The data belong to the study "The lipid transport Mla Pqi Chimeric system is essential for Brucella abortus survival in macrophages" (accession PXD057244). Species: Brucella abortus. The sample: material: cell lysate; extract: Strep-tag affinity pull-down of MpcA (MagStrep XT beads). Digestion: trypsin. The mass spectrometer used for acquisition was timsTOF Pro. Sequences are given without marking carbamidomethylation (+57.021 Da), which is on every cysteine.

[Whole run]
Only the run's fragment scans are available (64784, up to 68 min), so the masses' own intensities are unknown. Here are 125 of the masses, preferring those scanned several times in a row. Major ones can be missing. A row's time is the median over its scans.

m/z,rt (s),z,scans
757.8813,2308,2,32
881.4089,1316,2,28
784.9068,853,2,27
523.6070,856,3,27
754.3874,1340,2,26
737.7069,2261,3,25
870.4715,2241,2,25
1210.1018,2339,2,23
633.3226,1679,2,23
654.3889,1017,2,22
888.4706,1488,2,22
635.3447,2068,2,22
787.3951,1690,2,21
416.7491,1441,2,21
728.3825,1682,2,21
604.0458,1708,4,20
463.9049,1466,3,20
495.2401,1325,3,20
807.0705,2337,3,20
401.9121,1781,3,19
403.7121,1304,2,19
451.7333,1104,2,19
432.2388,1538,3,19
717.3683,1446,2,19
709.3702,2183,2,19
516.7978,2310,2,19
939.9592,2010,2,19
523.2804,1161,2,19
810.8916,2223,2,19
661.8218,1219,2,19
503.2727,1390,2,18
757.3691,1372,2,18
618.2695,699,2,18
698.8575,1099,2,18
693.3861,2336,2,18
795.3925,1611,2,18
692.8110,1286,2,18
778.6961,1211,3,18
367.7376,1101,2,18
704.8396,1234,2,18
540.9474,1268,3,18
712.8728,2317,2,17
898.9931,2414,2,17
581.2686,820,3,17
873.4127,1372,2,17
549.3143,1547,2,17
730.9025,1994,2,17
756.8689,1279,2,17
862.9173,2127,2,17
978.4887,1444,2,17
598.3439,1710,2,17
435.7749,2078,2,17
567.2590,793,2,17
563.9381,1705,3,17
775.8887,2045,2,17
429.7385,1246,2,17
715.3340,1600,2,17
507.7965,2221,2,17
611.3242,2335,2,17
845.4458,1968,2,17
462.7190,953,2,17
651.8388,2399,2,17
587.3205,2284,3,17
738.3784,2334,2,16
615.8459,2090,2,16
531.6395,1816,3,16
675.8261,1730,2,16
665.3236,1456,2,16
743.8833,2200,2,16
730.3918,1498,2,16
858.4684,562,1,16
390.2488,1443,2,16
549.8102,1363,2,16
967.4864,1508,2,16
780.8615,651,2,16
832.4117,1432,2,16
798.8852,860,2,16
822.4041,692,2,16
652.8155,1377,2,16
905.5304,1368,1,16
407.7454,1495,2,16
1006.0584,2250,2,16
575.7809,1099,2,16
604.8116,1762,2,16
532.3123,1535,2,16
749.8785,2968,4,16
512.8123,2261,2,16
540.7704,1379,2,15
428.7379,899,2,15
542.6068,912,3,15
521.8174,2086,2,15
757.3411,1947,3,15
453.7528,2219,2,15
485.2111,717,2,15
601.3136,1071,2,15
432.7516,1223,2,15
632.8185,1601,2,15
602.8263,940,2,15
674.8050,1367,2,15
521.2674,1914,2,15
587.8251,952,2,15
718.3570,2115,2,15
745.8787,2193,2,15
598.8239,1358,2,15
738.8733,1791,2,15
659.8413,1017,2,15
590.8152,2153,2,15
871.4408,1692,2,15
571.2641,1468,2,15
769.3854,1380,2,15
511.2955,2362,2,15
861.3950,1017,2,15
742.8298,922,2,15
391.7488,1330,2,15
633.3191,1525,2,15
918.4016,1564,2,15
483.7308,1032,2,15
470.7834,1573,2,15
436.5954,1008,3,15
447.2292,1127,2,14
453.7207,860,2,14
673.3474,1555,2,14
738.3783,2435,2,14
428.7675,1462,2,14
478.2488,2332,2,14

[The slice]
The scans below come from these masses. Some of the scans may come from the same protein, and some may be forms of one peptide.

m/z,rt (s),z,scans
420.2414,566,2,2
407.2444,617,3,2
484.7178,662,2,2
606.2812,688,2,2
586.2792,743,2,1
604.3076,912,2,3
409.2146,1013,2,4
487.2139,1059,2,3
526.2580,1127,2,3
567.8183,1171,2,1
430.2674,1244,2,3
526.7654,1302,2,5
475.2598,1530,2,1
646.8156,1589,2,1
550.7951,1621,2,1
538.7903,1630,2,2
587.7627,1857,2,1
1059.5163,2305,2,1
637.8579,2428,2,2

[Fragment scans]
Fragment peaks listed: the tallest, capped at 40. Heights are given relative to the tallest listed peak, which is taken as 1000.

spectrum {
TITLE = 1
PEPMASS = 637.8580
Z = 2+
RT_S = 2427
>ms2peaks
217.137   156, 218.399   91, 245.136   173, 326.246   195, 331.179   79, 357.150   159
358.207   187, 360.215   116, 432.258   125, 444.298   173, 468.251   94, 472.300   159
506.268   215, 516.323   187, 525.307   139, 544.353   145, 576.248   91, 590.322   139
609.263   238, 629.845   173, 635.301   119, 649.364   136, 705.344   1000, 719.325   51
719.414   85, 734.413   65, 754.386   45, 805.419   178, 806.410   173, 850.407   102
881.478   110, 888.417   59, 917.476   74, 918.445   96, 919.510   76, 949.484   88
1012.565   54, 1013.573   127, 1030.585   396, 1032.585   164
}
Candidate: IMLIVN(deam)GTLGDK
Match probability: 0.55
Also possible: -
Annotated peaks: {"590.322": "y6", "705.344": "y7", "917.476": "y9", "1030.585": "y10", "245.136": "b2", "1013.573": "b10", "1012.565": "y10-H2O", "217.137": "a2", "326.246": "internal LIV"}

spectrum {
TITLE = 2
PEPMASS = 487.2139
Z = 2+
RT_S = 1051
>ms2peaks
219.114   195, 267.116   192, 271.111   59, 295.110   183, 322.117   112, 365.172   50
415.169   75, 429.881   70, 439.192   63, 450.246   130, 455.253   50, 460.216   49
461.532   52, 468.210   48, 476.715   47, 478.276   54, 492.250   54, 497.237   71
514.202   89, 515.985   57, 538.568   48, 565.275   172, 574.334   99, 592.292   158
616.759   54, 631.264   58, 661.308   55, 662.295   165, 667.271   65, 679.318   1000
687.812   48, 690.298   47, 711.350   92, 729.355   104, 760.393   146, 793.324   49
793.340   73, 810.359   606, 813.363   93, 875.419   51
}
Candidate: YMNDFQR
Match probability: 0.99
Also possible: -
Annotated peaks: {"450.246": "y3", "565.275": "y4", "679.318": "y5", "810.359": "y6", "295.110": "b2", "661.308": "y5-H2O", "662.295": "y5-NH3", "267.116": "a2"}

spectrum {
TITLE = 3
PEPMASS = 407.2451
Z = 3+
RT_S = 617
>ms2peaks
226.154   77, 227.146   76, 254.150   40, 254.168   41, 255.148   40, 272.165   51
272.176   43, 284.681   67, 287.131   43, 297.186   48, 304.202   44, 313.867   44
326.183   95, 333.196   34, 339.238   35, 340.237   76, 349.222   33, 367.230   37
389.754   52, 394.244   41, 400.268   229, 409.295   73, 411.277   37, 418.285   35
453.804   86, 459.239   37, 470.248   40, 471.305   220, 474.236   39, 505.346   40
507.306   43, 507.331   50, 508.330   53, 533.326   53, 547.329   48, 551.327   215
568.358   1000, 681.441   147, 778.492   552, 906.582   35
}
Candidate: SEPKPIPAKPR
Match probability: 0.99
Also possible: -
Annotated peaks: {"272.176": "y2", "400.268": "y3", "471.305": "y4", "568.358": "y5", "284.681": "y5++", "681.441": "y6", "778.492": "y7", "389.754": "y7++", "906.582": "y8", "453.804": "y8++", "255.148": "y2-NH3", "551.327": "y5-NH3", "226.154": "internal PK", "339.238": "internal KPI", "394.244": "internal PAKP", "507.331": "internal PIPAK"}

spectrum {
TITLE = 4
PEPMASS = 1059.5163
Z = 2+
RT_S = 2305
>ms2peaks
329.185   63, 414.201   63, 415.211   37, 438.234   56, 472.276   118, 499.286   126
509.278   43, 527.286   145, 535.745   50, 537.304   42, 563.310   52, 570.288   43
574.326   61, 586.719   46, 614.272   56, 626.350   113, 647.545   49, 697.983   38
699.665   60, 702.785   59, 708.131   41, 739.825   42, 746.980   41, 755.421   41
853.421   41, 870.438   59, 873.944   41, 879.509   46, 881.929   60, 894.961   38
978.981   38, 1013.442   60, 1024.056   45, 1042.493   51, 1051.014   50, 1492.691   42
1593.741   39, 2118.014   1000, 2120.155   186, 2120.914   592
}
Candidate: EGAVGIVQDGNMATMATPDIK
Match probability: 0.60
Also possible: -
Annotated peaks: {"472.276": "y4", "1492.691": "y14", "414.201": "b5", "527.286": "b6", "626.350": "b7", "509.278": "b6-H2O", "1051.014": "parent-NH3++"}

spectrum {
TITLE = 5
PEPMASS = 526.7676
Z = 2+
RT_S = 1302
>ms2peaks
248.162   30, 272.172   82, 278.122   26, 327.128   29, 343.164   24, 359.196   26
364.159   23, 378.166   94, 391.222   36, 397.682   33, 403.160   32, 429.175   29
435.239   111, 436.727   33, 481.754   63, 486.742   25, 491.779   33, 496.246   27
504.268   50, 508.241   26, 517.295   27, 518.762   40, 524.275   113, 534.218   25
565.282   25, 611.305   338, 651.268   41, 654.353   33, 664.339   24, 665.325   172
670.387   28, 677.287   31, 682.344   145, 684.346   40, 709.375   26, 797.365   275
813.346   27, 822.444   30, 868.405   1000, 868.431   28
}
Candidate: ALADASFETK
Match probability: 0.99
Also possible: -
Annotated peaks: {"248.162": "y2", "524.275": "y4", "611.305": "y5", "682.344": "y6", "797.365": "y7", "868.405": "y8", "359.196": "y3-H2O", "664.339": "y6-H2O", "665.325": "y6-NH3", "378.166": "internal FET"}

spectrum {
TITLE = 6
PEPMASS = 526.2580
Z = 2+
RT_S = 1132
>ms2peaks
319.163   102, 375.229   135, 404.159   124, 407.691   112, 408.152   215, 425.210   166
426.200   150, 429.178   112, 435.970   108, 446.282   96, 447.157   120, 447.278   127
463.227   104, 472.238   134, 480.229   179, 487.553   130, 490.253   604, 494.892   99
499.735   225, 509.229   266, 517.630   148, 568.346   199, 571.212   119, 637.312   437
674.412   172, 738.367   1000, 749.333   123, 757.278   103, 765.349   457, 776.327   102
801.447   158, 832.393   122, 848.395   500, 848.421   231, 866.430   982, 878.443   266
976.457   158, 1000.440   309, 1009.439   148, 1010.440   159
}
Candidate: GQQTFDDIK
Match probability: 0.99
Also possible: -
Annotated peaks: {"375.229": "y3", "490.253": "y4", "637.312": "y5", "319.163": "y5++", "738.367": "y6", "866.430": "y7", "472.238": "y4-H2O", "848.421": "y7-H2O", "425.210": "y7-NH3++"}

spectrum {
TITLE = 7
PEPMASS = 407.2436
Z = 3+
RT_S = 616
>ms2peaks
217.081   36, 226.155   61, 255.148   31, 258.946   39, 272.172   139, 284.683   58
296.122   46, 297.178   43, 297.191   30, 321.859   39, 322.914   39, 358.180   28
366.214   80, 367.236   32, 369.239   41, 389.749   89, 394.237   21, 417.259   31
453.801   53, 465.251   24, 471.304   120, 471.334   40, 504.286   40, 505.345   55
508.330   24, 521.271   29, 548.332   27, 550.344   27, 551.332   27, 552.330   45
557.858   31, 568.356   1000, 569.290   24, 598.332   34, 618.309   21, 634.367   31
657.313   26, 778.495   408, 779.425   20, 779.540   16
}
Same precursor as scan 3 and at about the same time. The peaks in common include scan 3's y2, y4, y5, y5++, y7, y7++ and y8++.
Candidate: SEPKPIPAKPR
Match probability: 0.99
Also possible: -
Annotated peaks: {"272.172": "y2", "471.304": "y4", "568.356": "y5", "284.683": "y5++", "778.495": "y7", "389.749": "y7++", "453.801": "y8++", "217.081": "b2", "255.148": "y2-NH3", "551.332": "y5-NH3", "296.122": "b3-H2O", "521.271": "b5-H2O", "366.214": "b7-H2O++", "226.155": "internal PK", "297.191": "internal PAK"}

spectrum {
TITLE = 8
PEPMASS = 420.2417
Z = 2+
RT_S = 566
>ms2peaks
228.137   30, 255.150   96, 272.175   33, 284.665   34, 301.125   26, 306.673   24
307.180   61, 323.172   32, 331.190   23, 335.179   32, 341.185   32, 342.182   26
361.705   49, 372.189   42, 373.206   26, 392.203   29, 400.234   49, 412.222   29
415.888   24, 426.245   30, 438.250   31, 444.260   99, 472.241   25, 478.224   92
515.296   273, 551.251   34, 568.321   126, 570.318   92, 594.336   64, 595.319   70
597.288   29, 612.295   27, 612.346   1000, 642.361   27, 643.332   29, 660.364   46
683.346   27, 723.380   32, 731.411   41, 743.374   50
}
Candidate: VQPAATPR
Match probability: 0.99
Also possible: -
Annotated peaks: {"272.175": "y2", "444.260": "y4", "515.296": "y5", "612.346": "y6", "306.673": "y6++", "228.137": "b2", "568.321": "b6", "255.150": "y2-NH3", "426.245": "y4-H2O", "594.336": "y6-H2O", "595.319": "y6-NH3", "723.380": "y7-NH3", "361.705": "y7-H2O++", "307.180": "b3-H2O", "341.185": "internal PAAT"}

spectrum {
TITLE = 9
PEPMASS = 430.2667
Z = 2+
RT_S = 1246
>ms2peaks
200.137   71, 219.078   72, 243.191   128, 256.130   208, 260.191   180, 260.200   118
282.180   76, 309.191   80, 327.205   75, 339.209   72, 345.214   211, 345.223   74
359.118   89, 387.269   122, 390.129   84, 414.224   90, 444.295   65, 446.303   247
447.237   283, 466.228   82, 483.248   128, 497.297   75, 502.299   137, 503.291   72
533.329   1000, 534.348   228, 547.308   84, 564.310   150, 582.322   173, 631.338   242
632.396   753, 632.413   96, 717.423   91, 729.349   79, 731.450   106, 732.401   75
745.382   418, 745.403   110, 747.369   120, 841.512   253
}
Candidate: QVVSSVLK
Match probability: 0.98
Also possible: -
Annotated peaks: {"260.200": "y2", "446.303": "y4", "533.329": "y5", "632.396": "y6", "327.205": "b3", "309.191": "b3-H2O", "483.248": "b5-H2O", "582.322": "b6-H2O", "200.137": "a2"}

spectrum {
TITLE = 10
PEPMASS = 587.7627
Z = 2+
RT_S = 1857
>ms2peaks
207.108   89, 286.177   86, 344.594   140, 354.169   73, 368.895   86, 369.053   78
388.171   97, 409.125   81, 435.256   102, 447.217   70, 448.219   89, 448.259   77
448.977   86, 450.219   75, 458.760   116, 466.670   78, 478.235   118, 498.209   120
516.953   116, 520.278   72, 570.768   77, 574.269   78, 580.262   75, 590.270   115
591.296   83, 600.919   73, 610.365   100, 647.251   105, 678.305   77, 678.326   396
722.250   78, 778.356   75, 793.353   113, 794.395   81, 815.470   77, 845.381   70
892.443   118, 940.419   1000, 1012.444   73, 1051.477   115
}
Candidate: SFFDSAANGMK
Match probability: 0.90
Also possible: -
Annotated peaks: {"591.296": "y6", "678.326": "y7", "793.353": "y8", "940.419": "y9", "574.269": "y6-NH3", "388.171": "y8-H2O++"}

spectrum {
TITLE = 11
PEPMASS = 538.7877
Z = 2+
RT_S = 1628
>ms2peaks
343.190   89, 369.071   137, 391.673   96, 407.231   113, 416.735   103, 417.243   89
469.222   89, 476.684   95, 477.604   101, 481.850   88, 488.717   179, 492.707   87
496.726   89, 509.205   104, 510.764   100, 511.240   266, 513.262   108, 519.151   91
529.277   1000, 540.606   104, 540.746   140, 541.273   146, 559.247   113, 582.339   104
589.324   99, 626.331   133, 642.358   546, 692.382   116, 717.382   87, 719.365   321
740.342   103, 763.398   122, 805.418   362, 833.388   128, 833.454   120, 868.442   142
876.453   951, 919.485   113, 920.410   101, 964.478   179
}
Candidate: SLAYLPQER
Match probability: 0.80
Also possible: -
Annotated peaks: {"529.277": "y4", "642.358": "y5", "805.418": "y6", "876.453": "y7"}

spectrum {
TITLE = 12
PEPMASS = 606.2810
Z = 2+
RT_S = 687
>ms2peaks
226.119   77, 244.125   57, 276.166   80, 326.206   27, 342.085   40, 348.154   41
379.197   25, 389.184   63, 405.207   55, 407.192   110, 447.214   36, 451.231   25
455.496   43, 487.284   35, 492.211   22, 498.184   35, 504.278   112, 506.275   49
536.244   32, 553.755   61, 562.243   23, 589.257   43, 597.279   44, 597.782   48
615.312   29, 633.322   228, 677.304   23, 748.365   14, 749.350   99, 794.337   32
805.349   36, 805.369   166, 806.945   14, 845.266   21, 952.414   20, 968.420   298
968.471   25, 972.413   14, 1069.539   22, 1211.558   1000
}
Candidate: DKYGDEVETR
Match probability: 0.99
Also possible: -
Annotated peaks: {"276.166": "y2", "405.207": "y3", "504.278": "y4", "633.322": "y5", "805.369": "y7", "968.420": "y8", "244.125": "b2", "407.192": "b3", "615.312": "y5-H2O", "226.119": "b2-H2O", "389.184": "b3-H2O", "379.197": "a3", "597.279": "parent-H2O++", "1211.558": "parent", "597.782": "parent-H2O++ 13C"}

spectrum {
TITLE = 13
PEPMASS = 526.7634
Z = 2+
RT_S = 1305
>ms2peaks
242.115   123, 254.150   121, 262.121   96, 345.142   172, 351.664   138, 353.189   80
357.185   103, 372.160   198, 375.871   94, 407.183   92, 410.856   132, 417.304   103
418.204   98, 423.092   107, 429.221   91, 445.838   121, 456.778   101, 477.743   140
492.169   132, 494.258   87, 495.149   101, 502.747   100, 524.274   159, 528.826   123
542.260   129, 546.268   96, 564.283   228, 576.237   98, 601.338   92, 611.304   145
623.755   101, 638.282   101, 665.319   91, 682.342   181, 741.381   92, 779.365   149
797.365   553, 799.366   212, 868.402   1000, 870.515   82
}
Same precursor as scan 5 and at about the same time. The peaks in common include scan 5's y4, y5, y6, y7 and y8.
Candidate: ALADASFETK
Match probability: 0.90
Also possible: -
Annotated peaks: {"524.274": "y4", "611.304": "y5", "682.342": "y6", "797.365": "y7", "868.402": "y8", "665.319": "y6-NH3", "779.365": "y7-H2O", "345.142": "internal ADAS"}

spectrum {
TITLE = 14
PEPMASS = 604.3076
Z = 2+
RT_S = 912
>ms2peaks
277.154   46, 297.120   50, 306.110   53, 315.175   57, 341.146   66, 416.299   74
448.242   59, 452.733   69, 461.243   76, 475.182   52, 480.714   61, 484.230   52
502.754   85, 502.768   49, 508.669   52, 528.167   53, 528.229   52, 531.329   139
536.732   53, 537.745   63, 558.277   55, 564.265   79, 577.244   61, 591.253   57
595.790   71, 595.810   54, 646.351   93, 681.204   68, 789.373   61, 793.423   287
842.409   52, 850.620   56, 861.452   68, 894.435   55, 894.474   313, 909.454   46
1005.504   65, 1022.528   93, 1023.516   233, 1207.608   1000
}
Compared with scan 6, the neutral mass is about 156.10 Da heavier. Shifted by that mass: scan 6's y3 to 531.329 (y4 here), y4 to 646.351 (y5 here), y5 to 793.423 (y6 here), y6 to 894.474 (y7 here), y7 to 1022.528 (y8 here).
Candidate: GQQTFDDIKR
Match probability: 0.99
Also possible: -
Annotated peaks: {"416.299": "y3", "531.329": "y4", "646.351": "y5", "793.423": "y6", "894.474": "y7", "1022.528": "y8", "1005.504": "y8-NH3", "502.768": "y8-H2O++", "297.120": "b3-NH3", "595.790": "parent-NH3++", "1207.608": "parent"}

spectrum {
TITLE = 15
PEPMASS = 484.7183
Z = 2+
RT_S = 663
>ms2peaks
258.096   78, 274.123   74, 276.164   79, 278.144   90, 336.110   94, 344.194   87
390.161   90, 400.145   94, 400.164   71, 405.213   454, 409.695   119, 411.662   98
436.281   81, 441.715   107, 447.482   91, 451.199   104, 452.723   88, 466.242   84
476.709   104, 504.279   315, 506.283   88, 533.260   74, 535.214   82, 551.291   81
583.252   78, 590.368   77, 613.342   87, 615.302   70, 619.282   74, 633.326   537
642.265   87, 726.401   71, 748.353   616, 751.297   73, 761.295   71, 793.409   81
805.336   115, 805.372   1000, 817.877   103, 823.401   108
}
Against scan 12, the neutral mass is about 243.13 Da lighter. Shared peaks include that scan's y2, y3, y4, y5 and y7.
Candidate: YGDEVETR
Match probability: 0.99
Also possible: -
Annotated peaks: {"276.164": "y2", "405.213": "y3", "504.279": "y4", "633.326": "y5", "748.353": "y6", "805.372": "y7"}

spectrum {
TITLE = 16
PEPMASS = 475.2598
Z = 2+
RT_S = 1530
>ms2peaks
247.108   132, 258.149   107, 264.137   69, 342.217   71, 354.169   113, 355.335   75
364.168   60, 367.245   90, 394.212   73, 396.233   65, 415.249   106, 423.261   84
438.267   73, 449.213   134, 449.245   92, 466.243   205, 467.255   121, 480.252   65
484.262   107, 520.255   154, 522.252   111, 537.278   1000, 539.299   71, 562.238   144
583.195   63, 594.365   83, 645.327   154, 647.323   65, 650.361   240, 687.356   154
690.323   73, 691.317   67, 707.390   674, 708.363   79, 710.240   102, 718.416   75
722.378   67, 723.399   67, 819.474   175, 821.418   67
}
Candidate: ELGLAQYR
Match probability: 0.99
Also possible: -
Annotated peaks: {"466.243": "y3", "537.278": "y4", "650.361": "y5", "707.390": "y6", "449.213": "y3-NH3", "520.255": "y4-NH3"}

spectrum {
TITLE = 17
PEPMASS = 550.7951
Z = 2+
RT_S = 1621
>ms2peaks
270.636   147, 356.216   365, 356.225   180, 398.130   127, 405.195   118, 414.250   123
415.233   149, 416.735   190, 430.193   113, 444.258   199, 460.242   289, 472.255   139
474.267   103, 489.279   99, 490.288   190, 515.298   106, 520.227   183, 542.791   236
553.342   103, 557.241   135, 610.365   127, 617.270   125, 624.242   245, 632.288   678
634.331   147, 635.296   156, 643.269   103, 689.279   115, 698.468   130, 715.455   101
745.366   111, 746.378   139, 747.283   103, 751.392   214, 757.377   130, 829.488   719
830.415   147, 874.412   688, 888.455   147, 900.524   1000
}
Candidate: ILEIGDDPTK
Match probability: 0.90
Also possible: -
Annotated peaks: {"460.242": "y4", "632.288": "y6", "745.366": "y7", "874.412": "y8", "356.216": "b3"}

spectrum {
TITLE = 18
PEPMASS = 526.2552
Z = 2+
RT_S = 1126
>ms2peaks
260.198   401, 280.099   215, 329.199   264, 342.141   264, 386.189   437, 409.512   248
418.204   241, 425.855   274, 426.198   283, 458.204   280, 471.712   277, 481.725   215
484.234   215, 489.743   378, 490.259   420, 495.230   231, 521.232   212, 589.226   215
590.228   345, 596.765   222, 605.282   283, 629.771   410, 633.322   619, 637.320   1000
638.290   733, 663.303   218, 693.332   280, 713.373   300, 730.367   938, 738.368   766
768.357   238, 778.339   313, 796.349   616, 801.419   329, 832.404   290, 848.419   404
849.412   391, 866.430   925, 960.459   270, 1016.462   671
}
Same precursor as scan 6 and at about the same time. The peaks in common include scan 6's y4, y5, y6 and y7.
Candidate: GQQTFDDIK
Match probability: 0.99
Also possible: -
Annotated peaks: {"260.198": "y2", "490.259": "y4", "637.320": "y5", "738.368": "y6", "866.430": "y7", "848.419": "y7-H2O", "849.412": "y7-NH3"}

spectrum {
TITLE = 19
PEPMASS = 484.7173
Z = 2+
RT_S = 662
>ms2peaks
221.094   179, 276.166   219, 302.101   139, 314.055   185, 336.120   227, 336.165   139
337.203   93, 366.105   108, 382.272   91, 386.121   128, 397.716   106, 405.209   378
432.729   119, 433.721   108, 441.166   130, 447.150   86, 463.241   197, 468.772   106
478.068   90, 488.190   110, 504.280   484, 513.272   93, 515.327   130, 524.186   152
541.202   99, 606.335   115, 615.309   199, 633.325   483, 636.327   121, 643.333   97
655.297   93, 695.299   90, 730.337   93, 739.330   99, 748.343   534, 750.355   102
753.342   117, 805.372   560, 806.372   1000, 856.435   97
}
The same precursor as scan 15 and at about the same time. Shared peaks include scan 15's y2, y3, y4, y5, y6 and y7.
Candidate: YGDEVETR
Match probability: 0.99
Also possible: -
Annotated peaks: {"276.166": "y2", "405.209": "y3", "504.280": "y4", "633.325": "y5", "748.343": "y6", "805.372": "y7", "221.094": "b2", "336.120": "b3", "615.309": "y5-H2O", "730.337": "y6-H2O", "447.150": "b4-H2O", "302.101": "internal GDE"}

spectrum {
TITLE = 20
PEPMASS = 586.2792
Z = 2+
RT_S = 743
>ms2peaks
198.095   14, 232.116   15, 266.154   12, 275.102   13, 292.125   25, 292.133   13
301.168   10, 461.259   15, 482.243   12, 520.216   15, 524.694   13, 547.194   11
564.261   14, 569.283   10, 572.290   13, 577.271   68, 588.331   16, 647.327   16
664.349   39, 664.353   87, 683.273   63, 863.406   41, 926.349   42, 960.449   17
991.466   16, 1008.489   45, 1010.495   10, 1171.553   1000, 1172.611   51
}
Candidate: YQTDGEFRR
Match probability: 0.90
Also possible: -
Annotated peaks: {"664.353": "y5", "1008.489": "y8", "292.133": "b2", "461.259": "y3-NH3", "647.327": "y5-NH3", "863.406": "y7-NH3", "991.466": "y8-NH3", "275.102": "b2-NH3", "577.271": "parent-H2O++", "1171.553": "parent"}

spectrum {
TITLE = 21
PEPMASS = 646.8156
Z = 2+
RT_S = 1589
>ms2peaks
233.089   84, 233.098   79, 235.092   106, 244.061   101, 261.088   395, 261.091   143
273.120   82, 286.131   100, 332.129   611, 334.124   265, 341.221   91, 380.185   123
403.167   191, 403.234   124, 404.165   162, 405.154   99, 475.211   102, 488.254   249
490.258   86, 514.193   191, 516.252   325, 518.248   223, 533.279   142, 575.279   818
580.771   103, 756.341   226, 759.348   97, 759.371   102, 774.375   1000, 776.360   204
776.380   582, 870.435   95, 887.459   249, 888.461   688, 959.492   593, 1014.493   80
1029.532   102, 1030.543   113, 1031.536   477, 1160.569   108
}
Candidate: unidentified
A peptide near this m/z would explain some peaks: MEAALQAGDLDR [z=2] - b2 261.091, b3 332.129, b4 403.167, b5 516.252, y5 575.279, y7 774.375, y8 887.459, y10 1029.532

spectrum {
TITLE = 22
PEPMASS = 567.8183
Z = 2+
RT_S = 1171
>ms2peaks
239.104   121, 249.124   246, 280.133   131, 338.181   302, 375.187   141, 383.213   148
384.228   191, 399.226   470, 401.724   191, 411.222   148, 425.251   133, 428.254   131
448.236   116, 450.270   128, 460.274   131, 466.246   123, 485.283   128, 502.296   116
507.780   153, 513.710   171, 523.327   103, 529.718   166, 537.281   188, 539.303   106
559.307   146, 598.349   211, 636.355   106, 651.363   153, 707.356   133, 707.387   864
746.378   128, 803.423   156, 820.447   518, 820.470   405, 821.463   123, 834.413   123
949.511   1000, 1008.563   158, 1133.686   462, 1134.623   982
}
Compared with scan 16, the neutral mass is about 185.12 Da heavier. Shared peaks include scan 16's y3, y4 and y6.
Candidate: GKELGLAQYR
Match probability: 0.99
Also possible: -
Annotated peaks: {"338.181": "y2", "466.246": "y3", "537.281": "y4", "707.387": "y6", "820.470": "y7", "949.511": "y8", "539.303": "y9++", "428.254": "b4", "598.349": "b6", "399.226": "b8++", "411.222": "b4-NH3", "559.307": "parent-NH3++", "1134.623": "parent"}

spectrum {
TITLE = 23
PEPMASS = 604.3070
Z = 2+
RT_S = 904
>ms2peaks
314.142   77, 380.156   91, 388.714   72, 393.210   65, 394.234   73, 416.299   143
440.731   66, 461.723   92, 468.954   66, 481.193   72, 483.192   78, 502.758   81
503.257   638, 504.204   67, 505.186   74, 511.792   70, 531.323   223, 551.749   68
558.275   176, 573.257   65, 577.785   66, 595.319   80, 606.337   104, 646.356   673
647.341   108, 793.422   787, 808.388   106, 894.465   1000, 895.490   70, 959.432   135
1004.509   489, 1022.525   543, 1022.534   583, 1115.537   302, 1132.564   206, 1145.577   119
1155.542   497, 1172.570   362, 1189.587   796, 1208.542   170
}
The same precursor as scan 14 and at about the same time. Recurring here: that scan's y3, y4, y5, y6, y7 and y8.
Candidate: GQQTFDDIKR
Match probability: 0.99
Also possible: -
Annotated peaks: {"416.299": "y3", "531.323": "y4", "646.356": "y5", "793.422": "y6", "894.465": "y7", "1022.525": "y8", "314.142": "b3", "1004.509": "y8-H2O", "502.758": "y8-H2O++", "503.257": "y8-NH3++", "1132.564": "y9-H2O"}

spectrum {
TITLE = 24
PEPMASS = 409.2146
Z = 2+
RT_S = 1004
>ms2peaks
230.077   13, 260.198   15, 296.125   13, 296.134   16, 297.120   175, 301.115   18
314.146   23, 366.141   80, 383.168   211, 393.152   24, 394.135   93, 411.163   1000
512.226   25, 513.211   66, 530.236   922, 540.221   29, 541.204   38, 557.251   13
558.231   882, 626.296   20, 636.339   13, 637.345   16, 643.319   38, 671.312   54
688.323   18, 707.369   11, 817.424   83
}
Candidate: not identified

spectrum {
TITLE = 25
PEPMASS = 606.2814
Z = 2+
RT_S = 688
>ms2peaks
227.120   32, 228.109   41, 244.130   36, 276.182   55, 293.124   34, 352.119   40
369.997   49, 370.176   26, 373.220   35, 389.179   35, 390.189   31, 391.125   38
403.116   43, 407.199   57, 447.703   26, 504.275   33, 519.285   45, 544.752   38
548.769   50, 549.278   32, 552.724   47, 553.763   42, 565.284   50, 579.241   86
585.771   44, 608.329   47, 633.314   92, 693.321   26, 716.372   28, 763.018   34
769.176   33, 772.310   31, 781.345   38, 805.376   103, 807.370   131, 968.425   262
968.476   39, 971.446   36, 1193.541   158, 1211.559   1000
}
Same precursor as scan 12 and at about the same time. The peaks in common include that scan's b2, b3, y4, y5, y7 and y8.
Candidate: DKYGDEVETR
Match probability: 0.99
Also possible: -
Annotated peaks: {"504.275": "y4", "633.314": "y5", "805.376": "y7", "968.425": "y8", "548.769": "y9++", "244.130": "b2", "407.199": "b3", "579.241": "b5", "389.179": "b3-H2O", "1211.559": "parent"}

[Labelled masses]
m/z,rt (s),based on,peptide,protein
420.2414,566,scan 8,VQPAATPR,Kinesin (Q57DA5)
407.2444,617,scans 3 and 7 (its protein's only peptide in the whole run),SEPKPIPAKPR,MutT/nudix family protein (Q578A6) (rests on one peptide)
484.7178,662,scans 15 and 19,YGDEVETR,"Lipoprotein, Bmp family (Q57A71)"
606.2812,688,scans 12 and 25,DKYGDEVETR,"Lipoprotein, Bmp family (Q57A71)"
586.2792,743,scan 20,YQTDGEFRR,Kinesin (Q57DA5)
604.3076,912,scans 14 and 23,GQQTFDDIKR,Kinesin (Q57DA5)
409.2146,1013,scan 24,unassigned,-
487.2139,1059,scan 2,YMNDFQR,Kinesin (Q57DA5)
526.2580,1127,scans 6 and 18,GQQTFDDIK,Kinesin (Q57DA5)
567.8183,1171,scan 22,GKELGLAQYR,"Lipoprotein, Bmp family (Q57A71)"
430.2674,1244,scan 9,QVVSSVLK,"Lipoprotein, Bmp family (Q57A71)"
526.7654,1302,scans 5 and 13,ALADASFETK,"Iron compound ABC transporter, ATP-binding protein (Q57CG0)"
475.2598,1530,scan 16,ELGLAQYR,"Lipoprotein, Bmp family (Q57A71)"
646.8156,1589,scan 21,unassigned,-
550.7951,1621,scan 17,ILEIGDDPTK,"Lipoprotein, Bmp family (Q57A71)"
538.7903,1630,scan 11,SLAYLPQER (uncertain),"Iron compound ABC transporter, ATP-binding protein (Q57CG0), if the peptide is right"
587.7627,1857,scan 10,SFFDSAANGMK,"Lipoprotein, Bmp family (Q57A71)"
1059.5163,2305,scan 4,EGAVGIVQDGNMATMATPDIK (uncertain),"Lipoprotein, Bmp family (Q57A71), if the peptide is right"
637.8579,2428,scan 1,IMLIVN(deam)GTLGDK (uncertain),"Lipoprotein, Bmp family (Q57A71), if the peptide is right"

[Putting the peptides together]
- Scans 2, 6, 8, 14, 18, 20 and 23: 5 peptides of Kinesin (BruAb1_1029, Q57DA5). These scans cover residues 1429-1436, 1485-1494, 1496-1504 and 1509-1515 of its 1553 residues.
- Scans 9, 10, 12, 15, 16, 17, 19, 22 and 25: 7 peptides of Lipoprotein, Bmp family (BruAb2_0010, Q57A71). These scans cover residues 48-58, 62-81, 216-225 and 274-281 of its 368 residues. Scans 1 and 4 may belong here too.